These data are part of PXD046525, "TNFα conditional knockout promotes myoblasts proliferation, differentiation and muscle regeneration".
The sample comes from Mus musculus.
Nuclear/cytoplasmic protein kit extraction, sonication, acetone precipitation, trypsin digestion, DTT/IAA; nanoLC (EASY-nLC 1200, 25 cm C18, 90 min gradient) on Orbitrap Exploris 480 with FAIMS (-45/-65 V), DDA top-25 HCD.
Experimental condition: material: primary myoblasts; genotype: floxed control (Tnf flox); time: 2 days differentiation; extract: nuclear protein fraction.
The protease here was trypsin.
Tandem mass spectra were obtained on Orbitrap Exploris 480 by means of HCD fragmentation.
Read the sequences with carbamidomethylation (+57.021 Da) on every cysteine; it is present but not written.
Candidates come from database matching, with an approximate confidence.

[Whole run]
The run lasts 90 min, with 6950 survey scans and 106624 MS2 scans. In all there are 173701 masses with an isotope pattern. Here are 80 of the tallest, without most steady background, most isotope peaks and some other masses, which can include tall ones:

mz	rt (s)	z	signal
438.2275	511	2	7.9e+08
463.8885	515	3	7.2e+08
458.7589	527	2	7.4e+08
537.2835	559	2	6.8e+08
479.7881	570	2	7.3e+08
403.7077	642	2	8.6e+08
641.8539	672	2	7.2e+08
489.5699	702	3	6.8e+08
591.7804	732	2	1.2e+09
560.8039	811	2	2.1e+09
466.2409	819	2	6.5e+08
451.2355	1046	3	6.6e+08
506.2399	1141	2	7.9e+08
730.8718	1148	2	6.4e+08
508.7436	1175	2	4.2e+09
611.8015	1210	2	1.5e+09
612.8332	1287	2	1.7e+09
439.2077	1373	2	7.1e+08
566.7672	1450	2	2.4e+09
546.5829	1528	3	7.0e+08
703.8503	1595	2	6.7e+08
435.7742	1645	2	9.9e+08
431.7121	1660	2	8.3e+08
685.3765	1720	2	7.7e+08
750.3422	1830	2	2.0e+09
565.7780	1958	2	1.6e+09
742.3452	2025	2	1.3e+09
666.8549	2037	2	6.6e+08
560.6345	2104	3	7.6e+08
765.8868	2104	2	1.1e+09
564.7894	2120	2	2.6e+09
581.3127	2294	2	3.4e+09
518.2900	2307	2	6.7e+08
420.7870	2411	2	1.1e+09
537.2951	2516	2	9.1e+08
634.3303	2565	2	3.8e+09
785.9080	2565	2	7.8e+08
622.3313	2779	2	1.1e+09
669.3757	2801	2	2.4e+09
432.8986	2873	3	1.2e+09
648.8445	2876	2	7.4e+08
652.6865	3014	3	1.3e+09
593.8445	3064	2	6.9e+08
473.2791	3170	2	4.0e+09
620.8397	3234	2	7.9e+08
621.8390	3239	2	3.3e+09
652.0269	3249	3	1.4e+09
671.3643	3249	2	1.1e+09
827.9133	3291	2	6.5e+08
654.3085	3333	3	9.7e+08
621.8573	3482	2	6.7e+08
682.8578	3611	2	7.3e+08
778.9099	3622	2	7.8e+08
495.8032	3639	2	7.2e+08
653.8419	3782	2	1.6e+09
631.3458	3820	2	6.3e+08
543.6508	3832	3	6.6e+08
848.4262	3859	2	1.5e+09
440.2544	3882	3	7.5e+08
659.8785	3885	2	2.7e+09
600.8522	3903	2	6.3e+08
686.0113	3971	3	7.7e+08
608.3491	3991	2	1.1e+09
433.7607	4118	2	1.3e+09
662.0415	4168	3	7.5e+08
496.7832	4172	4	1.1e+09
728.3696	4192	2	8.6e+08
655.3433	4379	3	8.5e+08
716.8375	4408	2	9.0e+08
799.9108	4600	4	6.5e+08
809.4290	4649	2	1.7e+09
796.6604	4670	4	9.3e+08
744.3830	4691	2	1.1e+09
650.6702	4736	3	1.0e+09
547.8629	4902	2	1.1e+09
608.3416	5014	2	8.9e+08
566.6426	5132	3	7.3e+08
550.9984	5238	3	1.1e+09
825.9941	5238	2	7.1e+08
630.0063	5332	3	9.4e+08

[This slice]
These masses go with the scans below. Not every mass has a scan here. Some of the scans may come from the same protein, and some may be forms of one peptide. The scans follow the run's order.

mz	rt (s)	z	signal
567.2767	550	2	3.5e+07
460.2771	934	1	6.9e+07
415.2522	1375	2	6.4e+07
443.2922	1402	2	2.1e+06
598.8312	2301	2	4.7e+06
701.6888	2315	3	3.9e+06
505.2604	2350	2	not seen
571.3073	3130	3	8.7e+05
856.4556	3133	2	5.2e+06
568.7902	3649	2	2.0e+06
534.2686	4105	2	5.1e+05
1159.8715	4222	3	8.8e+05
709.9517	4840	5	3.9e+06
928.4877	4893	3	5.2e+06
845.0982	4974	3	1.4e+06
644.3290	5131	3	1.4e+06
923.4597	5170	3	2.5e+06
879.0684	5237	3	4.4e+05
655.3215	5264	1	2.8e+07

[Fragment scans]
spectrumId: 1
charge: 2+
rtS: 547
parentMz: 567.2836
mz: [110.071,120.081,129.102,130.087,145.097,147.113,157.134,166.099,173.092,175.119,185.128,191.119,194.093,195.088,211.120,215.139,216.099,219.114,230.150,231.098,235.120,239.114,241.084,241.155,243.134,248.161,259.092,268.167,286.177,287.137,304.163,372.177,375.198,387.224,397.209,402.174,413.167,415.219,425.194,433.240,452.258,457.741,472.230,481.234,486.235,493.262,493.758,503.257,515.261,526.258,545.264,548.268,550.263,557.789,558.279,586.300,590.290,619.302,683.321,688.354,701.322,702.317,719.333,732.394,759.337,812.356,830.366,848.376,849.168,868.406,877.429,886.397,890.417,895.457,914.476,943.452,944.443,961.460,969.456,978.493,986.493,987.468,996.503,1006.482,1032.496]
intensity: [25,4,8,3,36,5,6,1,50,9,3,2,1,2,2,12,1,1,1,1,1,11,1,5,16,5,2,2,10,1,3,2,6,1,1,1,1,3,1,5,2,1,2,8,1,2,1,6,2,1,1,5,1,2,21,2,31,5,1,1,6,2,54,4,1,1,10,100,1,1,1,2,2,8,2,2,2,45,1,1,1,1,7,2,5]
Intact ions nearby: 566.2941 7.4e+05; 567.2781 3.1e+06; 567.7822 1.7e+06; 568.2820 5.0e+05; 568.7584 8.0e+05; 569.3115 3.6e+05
Rank 1: HTYLAN(deam)GQTK [0.99]
Identified fragments: 110.071 is immonium H, 558.279 is precursor-H2O++, 239.114 is b2+, 895.457 is y8+, 129.102 is y1-H2O+, 996.503 is y9+, 701.322 is b6+, 433.240 is y4+, 147.113 is y1+, 548.268 is y5+, 248.161 is y2+, 619.302 is y6+, 732.394 is y7+, 130.087 is y1-NH3+, 886.397 is b8+, 515.261 is b4+, 586.300 is b5+, 211.120 is a2+, 868.406 is b8-H2O+, 978.493 is y9-H2O+, 287.137 is int. GQT, 402.174 is b3+, 230.150 is y2-H2O+, 877.429 is y8-H2O+, 987.468 is b9+, 969.456 is b9-H2O+, 683.321 is b6-H2O+

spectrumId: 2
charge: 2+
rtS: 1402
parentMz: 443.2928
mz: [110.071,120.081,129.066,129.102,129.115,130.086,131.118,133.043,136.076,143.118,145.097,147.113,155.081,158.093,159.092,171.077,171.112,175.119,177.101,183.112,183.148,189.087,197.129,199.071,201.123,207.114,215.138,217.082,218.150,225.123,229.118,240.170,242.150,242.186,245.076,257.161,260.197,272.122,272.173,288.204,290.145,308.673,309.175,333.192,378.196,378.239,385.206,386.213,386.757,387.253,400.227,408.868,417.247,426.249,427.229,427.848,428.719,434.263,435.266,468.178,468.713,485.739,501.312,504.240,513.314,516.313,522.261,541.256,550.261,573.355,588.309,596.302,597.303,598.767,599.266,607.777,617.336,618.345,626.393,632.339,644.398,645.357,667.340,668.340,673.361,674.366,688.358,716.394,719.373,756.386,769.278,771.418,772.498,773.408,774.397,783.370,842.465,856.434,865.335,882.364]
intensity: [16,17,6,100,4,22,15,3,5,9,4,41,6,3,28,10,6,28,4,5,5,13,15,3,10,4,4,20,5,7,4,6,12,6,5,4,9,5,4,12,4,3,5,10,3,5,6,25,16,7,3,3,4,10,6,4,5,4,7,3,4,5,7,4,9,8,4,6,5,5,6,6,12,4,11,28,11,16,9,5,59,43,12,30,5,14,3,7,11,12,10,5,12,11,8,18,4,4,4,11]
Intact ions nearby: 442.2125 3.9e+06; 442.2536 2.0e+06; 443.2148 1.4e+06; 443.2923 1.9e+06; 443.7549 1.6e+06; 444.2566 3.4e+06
Rank 1: LKAEALLK [0.90]
Identified fragments: 129.102 is y1-H2O+, 644.398 is y6+, 147.113 is y1+, 130.086 is y1-NH3+, 386.757 is y7++, 772.498 is y7+, 626.393 is b6+, 260.197 is y2+, 242.186 is b2+, 378.239 is y7-NH3++, 573.355 is y5+

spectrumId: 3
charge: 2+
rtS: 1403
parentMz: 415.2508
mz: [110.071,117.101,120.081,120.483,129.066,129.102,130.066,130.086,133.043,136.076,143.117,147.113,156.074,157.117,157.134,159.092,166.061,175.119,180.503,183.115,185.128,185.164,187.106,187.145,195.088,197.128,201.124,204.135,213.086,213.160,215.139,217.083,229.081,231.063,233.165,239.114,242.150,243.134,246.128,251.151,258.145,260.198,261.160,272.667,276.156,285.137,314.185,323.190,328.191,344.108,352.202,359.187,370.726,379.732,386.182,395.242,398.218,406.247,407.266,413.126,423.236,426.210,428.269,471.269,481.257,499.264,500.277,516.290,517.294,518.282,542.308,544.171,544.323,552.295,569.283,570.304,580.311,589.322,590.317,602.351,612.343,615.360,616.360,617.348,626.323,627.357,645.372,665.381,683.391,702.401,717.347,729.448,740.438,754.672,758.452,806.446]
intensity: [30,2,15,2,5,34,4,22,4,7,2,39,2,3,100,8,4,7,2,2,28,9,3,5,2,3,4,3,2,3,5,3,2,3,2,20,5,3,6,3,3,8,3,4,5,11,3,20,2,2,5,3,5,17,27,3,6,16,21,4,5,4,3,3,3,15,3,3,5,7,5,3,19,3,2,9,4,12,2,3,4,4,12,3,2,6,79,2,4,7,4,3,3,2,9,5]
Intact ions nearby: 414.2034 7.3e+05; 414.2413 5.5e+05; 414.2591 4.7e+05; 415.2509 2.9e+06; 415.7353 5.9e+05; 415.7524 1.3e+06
Rank 1: ALTHFLK [0.99]
Identified fragments: 157.134 is a2+, 645.372 is y5+, 147.113 is y1+, 129.102 is y1-H2O+, 110.071 is immonium H, 185.128 is b2+, 386.182 is int. THF, 130.086 is y1-NH3+, 407.266 is y3+, 323.190 is y5++, 239.114 is int. TH, 544.323 is y4+, 379.732 is y6++, 406.247 is precursor-H2O++, 499.264 is int. LTHF, 120.081 is immonium F, 285.137 is int. HF, 758.452 is y6+, 570.304 is b5+, 260.198 is y2+, 398.218 is int. HFL, 627.357 is y5-H2O+, 215.139 is int. LT, 187.145 is int. LT-CO, 370.726 is y6-H2O++, 423.236 is b4+, 542.308 is a5+, 683.391 is b6+, 272.667 is y4++, 197.128 is int. LT-H2O, 314.185 is y5-H2O++, 261.160 is int. FL, 552.295 is b5-H2O+, 395.242 is a4+, 665.381 is b6-H2O+, 233.165 is int. FL-CO

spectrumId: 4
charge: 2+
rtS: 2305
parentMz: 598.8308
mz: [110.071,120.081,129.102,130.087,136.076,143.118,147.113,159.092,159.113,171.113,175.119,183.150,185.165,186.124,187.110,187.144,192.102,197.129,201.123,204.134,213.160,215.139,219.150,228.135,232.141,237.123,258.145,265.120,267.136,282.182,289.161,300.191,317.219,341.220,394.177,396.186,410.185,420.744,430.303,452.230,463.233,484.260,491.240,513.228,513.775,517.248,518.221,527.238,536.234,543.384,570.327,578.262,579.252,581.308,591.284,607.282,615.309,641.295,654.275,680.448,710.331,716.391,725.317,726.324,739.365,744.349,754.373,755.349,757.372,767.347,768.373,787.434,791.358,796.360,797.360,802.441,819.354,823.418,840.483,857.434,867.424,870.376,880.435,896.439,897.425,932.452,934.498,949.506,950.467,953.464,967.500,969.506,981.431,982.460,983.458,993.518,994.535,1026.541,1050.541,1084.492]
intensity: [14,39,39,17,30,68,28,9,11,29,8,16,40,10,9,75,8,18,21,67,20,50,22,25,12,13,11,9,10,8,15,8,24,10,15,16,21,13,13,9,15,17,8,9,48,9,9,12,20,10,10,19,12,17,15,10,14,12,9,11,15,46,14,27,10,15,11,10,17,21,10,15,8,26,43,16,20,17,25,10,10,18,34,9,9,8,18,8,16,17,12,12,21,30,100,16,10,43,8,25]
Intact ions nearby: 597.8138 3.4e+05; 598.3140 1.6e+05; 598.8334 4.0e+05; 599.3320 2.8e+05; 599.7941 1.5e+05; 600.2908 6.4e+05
Rank 1: GLGECHLLLGK [0.90]
Identified fragments: 143.118 is a2+, 204.134 is y2+, 513.775 is y9++, 1026.541 is y9+, 129.102 is y1-H2O+, 880.435 is b8+, 171.113 is b2+, 147.113 is y1+, 228.135 is b3+, 840.483 is y7+, 317.219 is y3+, 767.347 is b7+, 130.087 is y1-NH3+, 993.518 is b9+, 110.071 is immonium H, 430.303 is y4+, 420.744 is y7++, 969.506 is y8+, 680.448 is y6+, 186.124 is y2-H2O+, 543.384 is y5+, 187.110 is y2-NH3+, 654.275 is b6+, 1050.541 is b10+, 300.191 is y3-NH3+

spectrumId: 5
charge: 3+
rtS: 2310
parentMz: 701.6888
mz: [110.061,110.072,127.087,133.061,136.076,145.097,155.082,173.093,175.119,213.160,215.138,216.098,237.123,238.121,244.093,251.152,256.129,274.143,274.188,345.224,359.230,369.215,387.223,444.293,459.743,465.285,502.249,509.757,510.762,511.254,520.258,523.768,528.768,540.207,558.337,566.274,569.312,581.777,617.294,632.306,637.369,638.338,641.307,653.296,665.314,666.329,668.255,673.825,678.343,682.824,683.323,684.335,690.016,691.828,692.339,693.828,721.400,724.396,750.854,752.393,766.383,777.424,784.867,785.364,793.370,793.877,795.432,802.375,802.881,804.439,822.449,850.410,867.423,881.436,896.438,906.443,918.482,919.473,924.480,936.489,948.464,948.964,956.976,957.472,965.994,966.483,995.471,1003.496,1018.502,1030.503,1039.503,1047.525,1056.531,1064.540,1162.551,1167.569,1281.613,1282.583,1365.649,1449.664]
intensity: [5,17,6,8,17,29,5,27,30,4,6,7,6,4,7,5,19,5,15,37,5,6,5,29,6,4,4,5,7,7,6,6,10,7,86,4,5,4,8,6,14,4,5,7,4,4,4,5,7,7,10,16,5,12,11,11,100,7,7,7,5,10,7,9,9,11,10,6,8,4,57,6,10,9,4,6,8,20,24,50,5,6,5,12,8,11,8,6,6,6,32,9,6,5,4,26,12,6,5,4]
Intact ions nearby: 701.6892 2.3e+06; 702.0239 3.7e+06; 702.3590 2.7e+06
Rank 1: ATTLLHSAEDQNTYNVAVR [0.99]
Identified fragments: 721.400 is y6+, 558.337 is y5+, 822.449 is y7+, 936.489 is y8+, 345.224 is y3+, 1039.503 is b10+, 175.119 is y1+, 444.293 is y4+, 145.097 is a2+, 173.093 is b2+, 1167.569 is b11+, 924.480 is b9+, 919.473 is y8-NH3+, 256.129 is b3-H2O+, 136.076 is immonium Y, 110.072 is immonium H, 274.188 is y2+, 637.369 is b6+, 691.828 is b13++, 1281.613 is b12+, 957.472 is y17-NH3++, 793.877 is y14-NH3++, 795.432 is b8+, 683.323 is b13-NH3++, 777.424 is b8-H2O+, 793.370 is y14-H2O++, 1047.525 is y9-NH3+, 802.881 is y14++ isotope, 918.482 is y8-H2O+, 965.994 is y17++, 724.396 is b7+, 244.093 is int. DQ, 682.824 is b13-H2O++, 216.098 is int. NT, 511.254 is b10-H2O++, 802.375 is y14++, 906.443 is b17-H2O++, 520.258 is b10++, 459.743 is y8-H2O++, 369.215 is b4-H2O+, 632.306 is b12-H2O++, 215.138 is int. TL, 523.768 is y9-H2O++, 850.410 is y15-NH3++, 274.143 is b3+, 641.307 is b12++, 1064.540 is y9+, 956.976 is y17-H2O++, 387.223 is b4+, 155.082 is b2-H2O+, 251.152 is int. LH, 359.230 is a4+, 1365.649 is b13-NH3+, 1162.551 is y10-NH3+, 1449.664 is y13-NH3+, 804.439 is y7-H2O+, 465.285 is int. TLLH, 581.777 is y10-NH3++

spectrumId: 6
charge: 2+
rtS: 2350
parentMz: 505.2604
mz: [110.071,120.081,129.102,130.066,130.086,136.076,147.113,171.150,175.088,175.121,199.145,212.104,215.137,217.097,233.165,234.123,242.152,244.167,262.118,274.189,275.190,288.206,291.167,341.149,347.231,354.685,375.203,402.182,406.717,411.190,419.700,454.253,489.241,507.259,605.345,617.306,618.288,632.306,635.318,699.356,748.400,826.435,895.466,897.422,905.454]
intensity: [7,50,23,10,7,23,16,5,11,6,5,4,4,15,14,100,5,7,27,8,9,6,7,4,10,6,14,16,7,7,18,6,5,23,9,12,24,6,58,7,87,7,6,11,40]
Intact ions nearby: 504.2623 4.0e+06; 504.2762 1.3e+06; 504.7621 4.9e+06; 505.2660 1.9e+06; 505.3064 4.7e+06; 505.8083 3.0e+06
Rank 1: NFIQCLSK [0.99]
Identified fragments: 234.123 is a2+, 748.400 is y6+, 635.318 is y5+, 120.081 is immonium F, 262.118 is b2+, 618.288 is y5-NH3+, 129.102 is y1-H2O+, 507.259 is y4+, 147.113 is y1+, 402.182 is int. IQC, 375.203 is b3+, 617.306 is y5-H2O+, 347.231 is y3+, 130.086 is y1-NH3+, 895.466 is y7+, 489.241 is y4-H2O+, 242.152 is int. IQ

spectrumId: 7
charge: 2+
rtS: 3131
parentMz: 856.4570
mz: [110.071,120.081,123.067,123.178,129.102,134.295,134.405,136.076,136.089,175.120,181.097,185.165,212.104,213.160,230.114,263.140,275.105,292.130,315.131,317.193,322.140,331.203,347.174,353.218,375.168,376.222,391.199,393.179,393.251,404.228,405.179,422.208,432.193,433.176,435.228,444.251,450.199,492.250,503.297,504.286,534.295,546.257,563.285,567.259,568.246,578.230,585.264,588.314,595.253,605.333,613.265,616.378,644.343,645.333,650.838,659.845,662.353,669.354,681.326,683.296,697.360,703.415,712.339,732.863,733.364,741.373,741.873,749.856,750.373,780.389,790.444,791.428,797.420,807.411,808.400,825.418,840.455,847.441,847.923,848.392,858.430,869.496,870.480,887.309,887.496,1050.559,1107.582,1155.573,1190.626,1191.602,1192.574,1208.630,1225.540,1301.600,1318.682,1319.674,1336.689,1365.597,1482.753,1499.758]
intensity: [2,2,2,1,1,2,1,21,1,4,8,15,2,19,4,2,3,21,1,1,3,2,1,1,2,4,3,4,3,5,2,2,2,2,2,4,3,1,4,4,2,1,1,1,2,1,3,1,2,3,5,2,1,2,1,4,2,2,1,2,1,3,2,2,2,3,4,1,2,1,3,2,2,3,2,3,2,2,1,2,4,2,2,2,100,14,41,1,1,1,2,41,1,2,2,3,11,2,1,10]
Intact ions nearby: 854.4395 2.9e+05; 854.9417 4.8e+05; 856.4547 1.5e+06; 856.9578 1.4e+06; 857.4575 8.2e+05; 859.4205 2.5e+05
Rank 1: IVYQTGYPSSIVSAAR [0.99]
Identified fragments: 887.496 is y9+, 1208.630 is y12+, 1107.582 is y11+, 136.076 is immonium Y, 292.130 is int. YQ, 213.160 is b2+, 185.165 is a2+, 1050.559 is y10+, 1336.689 is y13+, 1499.758 is y14+, 404.228 is y4+, 175.120 is y1+, 376.222 is b3+, 503.297 is y5+, 393.179 is int. YQT, 444.251 is y9++, 659.845 is y13-H2O++, 741.873 is y14-NH3++, 504.286 is b4+, 230.114 is int. QT, 1319.674 is y13-NH3+, 790.444 is y8+, 391.199 is int. VYQ, 450.199 is int. YQTG, 741.373 is y14-H2O++, 605.333 is b5+, 322.140 is int. TGY, 825.418 is b7+, 703.415 is y7+, 807.411 is b7-H2O+, 808.400 is b7-NH3+, 797.420 is a7+, 662.353 is b6+, 616.378 is y6+, 645.333 is b6-NH3+, 212.104 is int. QT-H2O, 847.441 is precursor-H2O++, 263.140 is int. VY, 750.373 is y14++, 870.480 is y9-NH3+, 405.179 is int. GYPS, 375.168 is int. YQT-H2O, 869.496 is y9-H2O+, 1318.682 is y13-H2O+, 644.343 is b6-H2O+, 1191.602 is b11-H2O+, 1190.626 is y12-H2O+, 492.250 is int. VYQT, 317.193 is y3+

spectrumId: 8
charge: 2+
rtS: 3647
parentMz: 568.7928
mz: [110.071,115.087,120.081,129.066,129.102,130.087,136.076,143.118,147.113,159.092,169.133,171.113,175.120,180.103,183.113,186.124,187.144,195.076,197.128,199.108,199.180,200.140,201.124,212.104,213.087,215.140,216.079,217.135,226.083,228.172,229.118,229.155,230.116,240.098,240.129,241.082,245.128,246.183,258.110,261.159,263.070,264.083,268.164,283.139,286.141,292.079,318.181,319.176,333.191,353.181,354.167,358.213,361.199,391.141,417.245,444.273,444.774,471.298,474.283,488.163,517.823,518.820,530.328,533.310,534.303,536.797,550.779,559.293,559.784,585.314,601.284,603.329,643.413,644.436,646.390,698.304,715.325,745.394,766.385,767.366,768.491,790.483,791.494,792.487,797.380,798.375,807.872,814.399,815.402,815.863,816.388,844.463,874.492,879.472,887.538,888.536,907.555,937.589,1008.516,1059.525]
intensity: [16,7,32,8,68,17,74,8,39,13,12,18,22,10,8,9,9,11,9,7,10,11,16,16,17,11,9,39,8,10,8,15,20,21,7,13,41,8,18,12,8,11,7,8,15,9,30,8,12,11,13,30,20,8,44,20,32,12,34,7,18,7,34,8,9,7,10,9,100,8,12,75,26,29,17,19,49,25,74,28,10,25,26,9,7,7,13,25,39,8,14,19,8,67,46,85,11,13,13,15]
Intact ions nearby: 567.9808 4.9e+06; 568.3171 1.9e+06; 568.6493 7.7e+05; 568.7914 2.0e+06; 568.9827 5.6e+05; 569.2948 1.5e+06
Rank 1: QELYELWR [0.99]
Identified fragments: 559.784 is precursor-H2O++, 603.329 is y4+, 766.385 is y5+, 136.076 is immonium Y, 879.472 is y6+, 474.283 is y3+, 175.120 is y1+, 240.098 is b2-H2O+, 361.199 is y2+, 230.116 is a2+, 258.110 is b2+, 159.092 is immonium W, 241.082 is b2-NH3+, 354.167 is b3-NH3+, 1008.516 is y7+, 353.181 is b3-H2O+, 585.314 is y4-H2O+
Probably mixed in: VKEDENVPFLLVGNK, charge 3, m/z 567.65; its peaks: 147.113 is y1+, 228.172 is b2+, 417.245 is y4+, 530.328 is y5+, 601.284 is b5+, 643.413 is y6+, 715.325 is b6+, 790.483 is y7+, 814.399 is b7+, 887.538 is y8+

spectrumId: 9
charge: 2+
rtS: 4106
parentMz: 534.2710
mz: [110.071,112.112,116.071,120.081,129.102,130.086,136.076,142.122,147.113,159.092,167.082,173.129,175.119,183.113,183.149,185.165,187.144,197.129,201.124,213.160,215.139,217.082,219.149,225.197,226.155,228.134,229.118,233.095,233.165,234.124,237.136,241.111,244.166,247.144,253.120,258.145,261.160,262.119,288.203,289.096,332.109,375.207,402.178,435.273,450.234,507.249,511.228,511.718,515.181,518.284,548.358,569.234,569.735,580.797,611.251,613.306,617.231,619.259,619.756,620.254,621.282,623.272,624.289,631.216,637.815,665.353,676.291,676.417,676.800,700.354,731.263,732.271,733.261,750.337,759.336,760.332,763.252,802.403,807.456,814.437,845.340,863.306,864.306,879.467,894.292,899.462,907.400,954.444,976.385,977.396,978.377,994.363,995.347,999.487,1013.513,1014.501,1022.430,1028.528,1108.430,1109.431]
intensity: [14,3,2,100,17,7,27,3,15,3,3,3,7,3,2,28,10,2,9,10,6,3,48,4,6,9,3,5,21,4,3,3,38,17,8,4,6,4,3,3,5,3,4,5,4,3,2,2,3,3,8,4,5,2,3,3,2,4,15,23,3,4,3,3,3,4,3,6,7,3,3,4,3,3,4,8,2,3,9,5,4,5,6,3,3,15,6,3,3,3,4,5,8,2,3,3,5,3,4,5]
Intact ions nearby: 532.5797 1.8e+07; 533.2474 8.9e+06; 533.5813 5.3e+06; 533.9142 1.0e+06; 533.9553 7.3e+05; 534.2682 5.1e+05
Rank 1: EMMQLFIR [0.99]
Identified fragments: 120.081 is immonium F, 807.456 is y6+, 548.358 is y4+, 175.119 is y1+, 676.417 is y5+, 435.273 is y3+, 233.095 is a2+, 288.203 is y2+

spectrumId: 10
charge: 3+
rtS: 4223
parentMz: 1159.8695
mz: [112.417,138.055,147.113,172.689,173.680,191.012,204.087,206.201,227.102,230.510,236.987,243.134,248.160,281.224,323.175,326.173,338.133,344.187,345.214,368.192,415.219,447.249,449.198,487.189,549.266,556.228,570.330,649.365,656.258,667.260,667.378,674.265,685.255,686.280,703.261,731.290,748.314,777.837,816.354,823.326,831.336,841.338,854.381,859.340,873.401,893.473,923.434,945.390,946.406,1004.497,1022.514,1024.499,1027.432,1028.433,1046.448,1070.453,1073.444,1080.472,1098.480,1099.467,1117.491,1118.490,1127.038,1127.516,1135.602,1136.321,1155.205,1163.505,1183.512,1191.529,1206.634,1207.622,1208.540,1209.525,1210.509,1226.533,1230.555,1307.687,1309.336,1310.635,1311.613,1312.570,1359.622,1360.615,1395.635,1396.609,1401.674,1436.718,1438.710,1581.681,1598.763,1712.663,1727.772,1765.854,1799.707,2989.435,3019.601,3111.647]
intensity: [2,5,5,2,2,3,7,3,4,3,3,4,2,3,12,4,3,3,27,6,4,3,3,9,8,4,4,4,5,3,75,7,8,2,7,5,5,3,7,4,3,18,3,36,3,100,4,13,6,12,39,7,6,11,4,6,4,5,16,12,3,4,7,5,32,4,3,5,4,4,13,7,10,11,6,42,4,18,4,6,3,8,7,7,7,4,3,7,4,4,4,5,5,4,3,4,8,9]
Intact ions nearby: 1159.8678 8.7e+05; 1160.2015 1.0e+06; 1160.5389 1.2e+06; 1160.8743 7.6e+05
Rank 1: SSEGPSEGQPAAQPEMESELETALEPEPPQPTK [0.99]
Identified fragments: 893.473 is y8+, 667.378 is y6+, 1226.533 is b13+, 1022.514 is y9+, 859.340 is b9+, 1135.602 is y10+, 345.214 is y3+, 841.338 is b9-H2O+, 1307.687 is y12+, 1098.480 is b12+, 1206.634 is y11+, 1004.497 is y9-H2O+, 487.189 is int. PEME, 549.266 is int. PEPPQ, 1436.718 is y13+, 674.265 is b7+, 703.261 is int. PEMESE, 1027.432 is b11+, 368.192 is int. QPAA, 147.113 is y1+, 1080.472 is b12-H2O+, 656.258 is b7-H2O+, 731.290 is b8+, 227.102 is int. PE, 649.365 is y6-H2O+, 243.134 is int. EL, 570.330 is y5+, 415.219 is int. LETA, 248.160 is y2+

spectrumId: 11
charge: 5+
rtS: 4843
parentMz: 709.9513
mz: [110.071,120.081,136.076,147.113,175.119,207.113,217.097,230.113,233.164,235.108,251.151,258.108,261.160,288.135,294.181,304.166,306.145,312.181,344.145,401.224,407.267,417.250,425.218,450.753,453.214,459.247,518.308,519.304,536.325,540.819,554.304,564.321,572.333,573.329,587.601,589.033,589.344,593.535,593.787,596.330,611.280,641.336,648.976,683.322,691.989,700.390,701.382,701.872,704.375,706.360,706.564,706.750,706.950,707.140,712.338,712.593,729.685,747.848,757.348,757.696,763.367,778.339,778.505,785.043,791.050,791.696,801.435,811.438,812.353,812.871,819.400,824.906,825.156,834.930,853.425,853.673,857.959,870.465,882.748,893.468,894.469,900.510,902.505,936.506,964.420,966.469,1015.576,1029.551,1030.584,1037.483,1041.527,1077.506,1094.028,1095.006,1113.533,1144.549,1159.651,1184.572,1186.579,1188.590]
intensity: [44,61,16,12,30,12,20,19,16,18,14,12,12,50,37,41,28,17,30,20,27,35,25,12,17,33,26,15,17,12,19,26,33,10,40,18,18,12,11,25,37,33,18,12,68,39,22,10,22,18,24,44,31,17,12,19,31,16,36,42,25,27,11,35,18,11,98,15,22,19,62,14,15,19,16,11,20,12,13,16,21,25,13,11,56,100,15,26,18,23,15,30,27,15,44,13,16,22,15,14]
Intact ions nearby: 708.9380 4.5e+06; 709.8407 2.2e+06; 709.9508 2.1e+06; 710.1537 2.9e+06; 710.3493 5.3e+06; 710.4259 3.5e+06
Rank 1: HLNRPTLDDSSEEEHAIEITTQEVTQLFHR [0.99]
Identified fragments: 801.435 is y6+, 691.989 is b18+++, 120.081 is immonium F, 110.071 is immonium H, 587.601 is b15+++, 700.390 is y5+, 611.280 is b16+++, 459.247 is y3+, 572.333 is y4+, 729.685 is b19+++, 344.145 is int. LDD, 175.119 is y1+, 1094.028 is b19++, 1029.551 is y8+, 900.510 is y7+, 763.367 is b20+++, 706.564 is precursor-H2O^5 isotope, 1037.483 is b18++, 701.382 is b6-H2O+, 857.959 is y14++, 401.224 is y6++, 706.360 is precursor-H2O^5, 648.976 is b17+++, 312.181 is y2+, 747.848 is b13++, 251.151 is b2+, 1144.549 is b20++, 882.748 is b23+++, 450.753 is y7++, 683.322 is b12++

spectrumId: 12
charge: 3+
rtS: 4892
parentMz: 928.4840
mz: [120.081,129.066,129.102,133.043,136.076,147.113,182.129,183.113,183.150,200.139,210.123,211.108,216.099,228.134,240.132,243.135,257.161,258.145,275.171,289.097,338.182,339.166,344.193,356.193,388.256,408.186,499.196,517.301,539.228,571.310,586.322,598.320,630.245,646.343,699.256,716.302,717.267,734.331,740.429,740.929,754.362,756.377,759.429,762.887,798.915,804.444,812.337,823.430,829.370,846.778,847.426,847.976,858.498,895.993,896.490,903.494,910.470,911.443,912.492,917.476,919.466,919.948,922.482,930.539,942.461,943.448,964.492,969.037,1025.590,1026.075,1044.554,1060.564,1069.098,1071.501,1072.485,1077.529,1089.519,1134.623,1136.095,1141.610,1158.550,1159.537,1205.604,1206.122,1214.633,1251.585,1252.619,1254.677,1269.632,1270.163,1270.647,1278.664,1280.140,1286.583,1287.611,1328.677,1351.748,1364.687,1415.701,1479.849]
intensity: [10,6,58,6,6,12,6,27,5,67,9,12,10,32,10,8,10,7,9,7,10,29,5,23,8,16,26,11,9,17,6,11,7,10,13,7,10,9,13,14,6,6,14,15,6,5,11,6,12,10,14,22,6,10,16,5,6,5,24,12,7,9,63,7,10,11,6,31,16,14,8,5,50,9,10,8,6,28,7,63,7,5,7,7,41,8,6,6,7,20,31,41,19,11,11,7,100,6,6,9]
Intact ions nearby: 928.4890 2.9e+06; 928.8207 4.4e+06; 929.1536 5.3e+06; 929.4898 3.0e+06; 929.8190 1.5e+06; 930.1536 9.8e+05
Rank 1: QVQCMSLLESQKPLPDAVLEELQK [0.99]
Identified fragments: 1351.748 is y12+, 200.139 is a2+, 1141.610 is y10+, 922.482 is precursor-H2O+++, 129.102 is y1-H2O+, 1069.098 is y19++, 1214.633 is y21++, 1278.664 is y22++, 228.134 is b2+, 969.037 is y17++, 339.166 is b3-NH3+, 1134.623 is y20++, 499.196 is b4-NH3+, 912.492 is y16++, 356.193 is b3+, 847.976 is y15++, 1270.163 is y22-NH3++, 571.310 is y10++, 1025.590 is y18++, 759.429 is y6+, 740.929 is y13++ isotope, 740.429 is y13++, 147.113 is y1+, 211.108 is b2-NH3+, 829.370 is b7-H2O+, 1286.583 is b11-H2O+, 517.301 is y4+, 943.448 is b8-NH3+, 646.343 is y5+, 216.099 is int. SQ, 717.267 is b6-NH3+, 1072.485 is b9-NH3+, 338.182 is b3-H2O+, 257.161 is y2-H2O+, 942.461 is b8-H2O+, 1071.501 is b9-H2O+, 210.123 is b2-H2O+, 1479.849 is y13+, 275.171 is y2+, 1044.554 is y9+, 388.256 is y3+, 243.135 is int. LE, 1205.604 is y21-H2O++, 630.245 is b5-NH3+, 1206.122 is y21-NH3++, 258.145 is y2-NH3+, 1158.550 is b10-H2O+, 289.097 is int. QC, 1269.632 is y22-H2O++, 756.377 is b13-H2O++, 133.043 is immonium C(cam), 1254.677 is y11+, 858.498 is y7+, 1089.519 is b9+, 344.193 is int. SQK, 804.444 is y14++, 1060.564 is b19-H2O++, 903.494 is y16-H2O++

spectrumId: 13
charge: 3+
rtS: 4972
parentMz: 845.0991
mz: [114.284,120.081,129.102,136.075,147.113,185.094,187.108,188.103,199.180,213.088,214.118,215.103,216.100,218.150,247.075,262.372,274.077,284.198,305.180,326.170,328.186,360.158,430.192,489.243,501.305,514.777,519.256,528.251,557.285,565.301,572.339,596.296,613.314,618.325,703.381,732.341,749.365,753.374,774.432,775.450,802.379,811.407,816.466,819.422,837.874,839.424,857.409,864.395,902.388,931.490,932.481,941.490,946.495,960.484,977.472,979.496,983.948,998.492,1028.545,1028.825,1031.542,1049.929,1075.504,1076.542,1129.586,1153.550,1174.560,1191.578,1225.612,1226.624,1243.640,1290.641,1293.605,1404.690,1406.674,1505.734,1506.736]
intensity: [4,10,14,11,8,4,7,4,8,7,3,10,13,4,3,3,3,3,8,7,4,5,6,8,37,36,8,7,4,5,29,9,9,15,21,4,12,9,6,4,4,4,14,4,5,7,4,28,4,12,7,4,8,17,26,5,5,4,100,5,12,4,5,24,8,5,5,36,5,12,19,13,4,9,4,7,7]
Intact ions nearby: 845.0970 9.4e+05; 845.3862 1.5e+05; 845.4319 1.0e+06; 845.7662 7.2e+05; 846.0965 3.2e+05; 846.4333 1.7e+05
Rank 1: KNFEVMDLVDVNTPDLMAPVSAK [0.99]
Identified fragments: 1028.545 is y10+, 501.305 is y5+, 1191.578 is b10+, 514.777 is y10++, 572.339 is y6+, 864.395 is b7+, 977.472 is b8+, 1076.542 is b9+, 703.381 is y7+, 1243.640 is y12+, 618.325 is b5+, 129.102 is y1-H2O+, 816.466 is y8+, 1290.641 is b11+, 216.100 is int. NT, 931.490 is y9+, 749.365 is b6+, 1226.624 is y12-NH3+, 120.081 is immonium F, 215.103 is int. VD, 596.296 is b10++, 1404.690 is b12+, 753.374 is b13++, 613.314 is y12-H2O++, 147.113 is y1+, 489.243 is b8++, 1129.586 is y11+, 305.180 is y3+, 519.256 is b4+, 326.170 is int. PDL, 839.424 is precursor-NH3+++, 187.108 is int. VS, 1506.736 is b13+ isotope, 1505.734 is b13+, 528.251 is int. PDLMA, 213.088 is int. PD, 430.192 is int. DVNT, 1225.612 is y12-H2O+, 360.158 is int. EVM, 565.301 is y11++, 1174.560 is b10-NH3+, 188.103 is int. NT-CO, 732.341 is b6-NH3+, 185.094 is int. PD-CO, 328.186 is int. DLV, 218.150 is y2+, 247.075 is int. MD, 214.118 is int. VN

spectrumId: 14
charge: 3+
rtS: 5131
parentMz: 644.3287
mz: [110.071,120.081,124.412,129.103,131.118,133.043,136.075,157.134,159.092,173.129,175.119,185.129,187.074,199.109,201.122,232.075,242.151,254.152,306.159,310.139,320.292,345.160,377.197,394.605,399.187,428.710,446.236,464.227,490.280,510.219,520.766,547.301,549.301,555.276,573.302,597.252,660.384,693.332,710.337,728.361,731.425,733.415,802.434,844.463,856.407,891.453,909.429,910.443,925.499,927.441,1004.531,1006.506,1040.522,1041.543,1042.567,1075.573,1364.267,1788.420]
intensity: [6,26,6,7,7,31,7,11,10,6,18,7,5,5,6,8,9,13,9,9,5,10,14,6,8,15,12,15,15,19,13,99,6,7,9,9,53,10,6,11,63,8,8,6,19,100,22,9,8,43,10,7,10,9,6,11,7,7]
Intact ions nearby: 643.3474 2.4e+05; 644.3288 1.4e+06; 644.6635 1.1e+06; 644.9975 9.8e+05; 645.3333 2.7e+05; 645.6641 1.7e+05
Rank 1: EPTAESLQALCALGLAMR [0.99]
Identified fragments: 891.453 is y8+, 547.301 is y5+, 731.425 is y7+, 660.384 is y6+, 927.441 is b9+, 133.043 is immonium C(cam), 909.429 is b9-H2O+, 856.407 is b8+, 510.219 is b5-H2O+, 175.119 is y1+, 490.280 is y4+, 377.197 is y3+, 446.236 is y8++, 157.134 is int. AL-CO, 1075.573 is y10+, 1004.531 is y9+, 1040.522 is b10+, 345.160 is int. ALC, 242.151 is int. LQ, 597.252 is b6-H2O+, 310.139 is b3-H2O+, 306.159 is y2+, 232.075 is int. CA, 399.187 is b4+, 185.129 is int. AL, 710.337 is b7-H2O+, 201.122 is int. SL, 173.129 is int. SL-CO, 199.109 is a2+

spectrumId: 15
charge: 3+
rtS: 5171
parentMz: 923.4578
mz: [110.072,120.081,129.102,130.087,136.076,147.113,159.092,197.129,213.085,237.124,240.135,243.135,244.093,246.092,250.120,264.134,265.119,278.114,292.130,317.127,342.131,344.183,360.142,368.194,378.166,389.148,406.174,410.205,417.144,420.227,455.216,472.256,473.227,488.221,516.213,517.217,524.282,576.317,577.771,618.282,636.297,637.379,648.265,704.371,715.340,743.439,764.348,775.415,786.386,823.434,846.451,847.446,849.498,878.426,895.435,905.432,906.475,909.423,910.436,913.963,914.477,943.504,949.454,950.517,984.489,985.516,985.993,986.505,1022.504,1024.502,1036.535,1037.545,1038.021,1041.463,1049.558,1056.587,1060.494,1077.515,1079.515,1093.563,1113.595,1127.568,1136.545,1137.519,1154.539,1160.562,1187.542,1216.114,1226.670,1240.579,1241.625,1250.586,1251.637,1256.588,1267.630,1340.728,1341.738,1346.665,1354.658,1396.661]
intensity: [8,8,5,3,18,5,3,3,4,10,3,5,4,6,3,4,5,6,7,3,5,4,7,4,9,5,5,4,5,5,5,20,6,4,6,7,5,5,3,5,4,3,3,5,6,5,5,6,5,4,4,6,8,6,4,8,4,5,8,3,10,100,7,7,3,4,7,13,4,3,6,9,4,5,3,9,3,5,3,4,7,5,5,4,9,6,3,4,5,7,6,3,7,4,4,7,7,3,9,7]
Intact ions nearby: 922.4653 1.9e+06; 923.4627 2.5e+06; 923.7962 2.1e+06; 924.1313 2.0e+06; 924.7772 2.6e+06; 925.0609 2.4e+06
Rank 1: ETELYQYNILEMNAIPAAQGVLCK [0.99]
Identified fragments: 943.504 is y9+, 472.256 is y9++, 136.076 is immonium Y, 1056.587 is y10+, 1154.539 is b9+, 360.142 is b3+, 1396.661 is b11+, 775.415 is y7+, 473.227 is b4+, 455.216 is b4-H2O+, 764.348 is b6+, 420.227 is y3+, 576.317 is y5+, 129.102 is y1-H2O+, 618.282 is b5-H2O+, 524.282 is int. PAAQGV, 406.174 is int. QYN, 147.113 is y1+, 342.131 is b3-H2O+, 1041.463 is b8+, 704.371 is y6+, 636.297 is b5+, 846.451 is y8+, 1267.630 is b10+, 344.183 is y6-NH3++, 488.221 is int. LEMN, 368.194 is int. PAAQ, 213.085 is b2-H2O+, 1137.519 is b9-NH3+, 240.135 is int. PAA, 1250.586 is b10-NH3+, 130.087 is y1-NH3+, 317.127 is int. MNA

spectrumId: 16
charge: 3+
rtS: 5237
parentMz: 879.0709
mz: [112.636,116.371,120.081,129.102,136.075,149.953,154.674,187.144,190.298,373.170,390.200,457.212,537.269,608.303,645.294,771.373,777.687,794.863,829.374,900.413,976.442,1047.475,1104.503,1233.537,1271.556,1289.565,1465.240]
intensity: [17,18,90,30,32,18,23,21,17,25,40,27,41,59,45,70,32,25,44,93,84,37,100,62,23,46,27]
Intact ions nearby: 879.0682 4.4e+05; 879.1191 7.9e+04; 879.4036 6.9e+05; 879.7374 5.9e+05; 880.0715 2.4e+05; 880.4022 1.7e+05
Rank 1: KDEPPFDFPDTLEGFEYAFNEK [0.99]
Identified fragments: 1104.503 is y9+, 900.413 is y7+, 120.081 is immonium F, 976.442 is b8+, 771.373 is y6+, 1233.537 is y10+, 608.303 is y5+, 1289.565 is b11+, 645.294 is b11++, 829.374 is b7+, 537.269 is y4+, 390.200 is y3+, 1047.475 is y8+, 136.075 is immonium Y, 129.102 is y1-H2O+, 457.212 is int. PPFD, 373.170 is b3+, 794.863 is b14++, 1271.556 is b11-H2O+

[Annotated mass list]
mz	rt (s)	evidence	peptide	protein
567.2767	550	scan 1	HTYLAN(deam)GQTK	Txnip
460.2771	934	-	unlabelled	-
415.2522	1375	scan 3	ALTHFLK	Skic3
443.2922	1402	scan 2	LKAEALLK	Skic3
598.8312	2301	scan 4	GLGECHLLLGK	Skic3
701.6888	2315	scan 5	ATTLLHSAEDQNTYNVAVR	Skic3
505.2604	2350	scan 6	NFIQCLSK	Skic3
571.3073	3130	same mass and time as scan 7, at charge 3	IVYQTGYPSSIVSAAR	Skic3
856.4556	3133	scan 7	IVYQTGYPSSIVSAAR	Skic3
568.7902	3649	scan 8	QELYELWR	Skic3
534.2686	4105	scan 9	EMMQLFIR	Arb2a
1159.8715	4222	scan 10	SSEGPSEGQPAAQPEMESELETALEPEPPQPTK	Cavin3
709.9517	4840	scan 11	HLNRPTLDDSSEEEHAIEITTQEVTQLFHR	Stx16
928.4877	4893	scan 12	QVQCMSLLESQKPLPDAVLEELQK	Skic3
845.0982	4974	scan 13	KNFEVMDLVDVNTPDLMAPVSAK	Txnip
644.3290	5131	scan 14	EPTAESLQALCALGLAMR	Skic3
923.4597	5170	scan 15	ETELYQYNILEMNAIPAAQGVLCK	Skic3
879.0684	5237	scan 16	KDEPPFDFPDTLEGFEYAFNEK	Arb2a
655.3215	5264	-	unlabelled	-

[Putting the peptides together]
- Scans 1 and 13: 2 peptides of Thioredoxin-interacting protein (Txnip, Q8BG60). These scans cover residues 142-164 and 220-229 of its 397 residues.
- Scans 2, 3, 4, 5, 6, 7, 8, 12, 14 and 15: 10 peptides of Superkiller complex protein 3 (Skic3, F8VPK0). These scans cover residues 154-161, 207-214, 355-362, 478-484, 671-681, 948-971, 1006-1024, 1119-1136, 1367-1390 and 1507-1522 of its 1563 residues.
- Scans 9 and 16: 2 peptides of Cotranscriptional regulator ARB2A (Arb2a, Q3TNH5). These scans cover residues 49-70 and 256-263 of its 417 residues.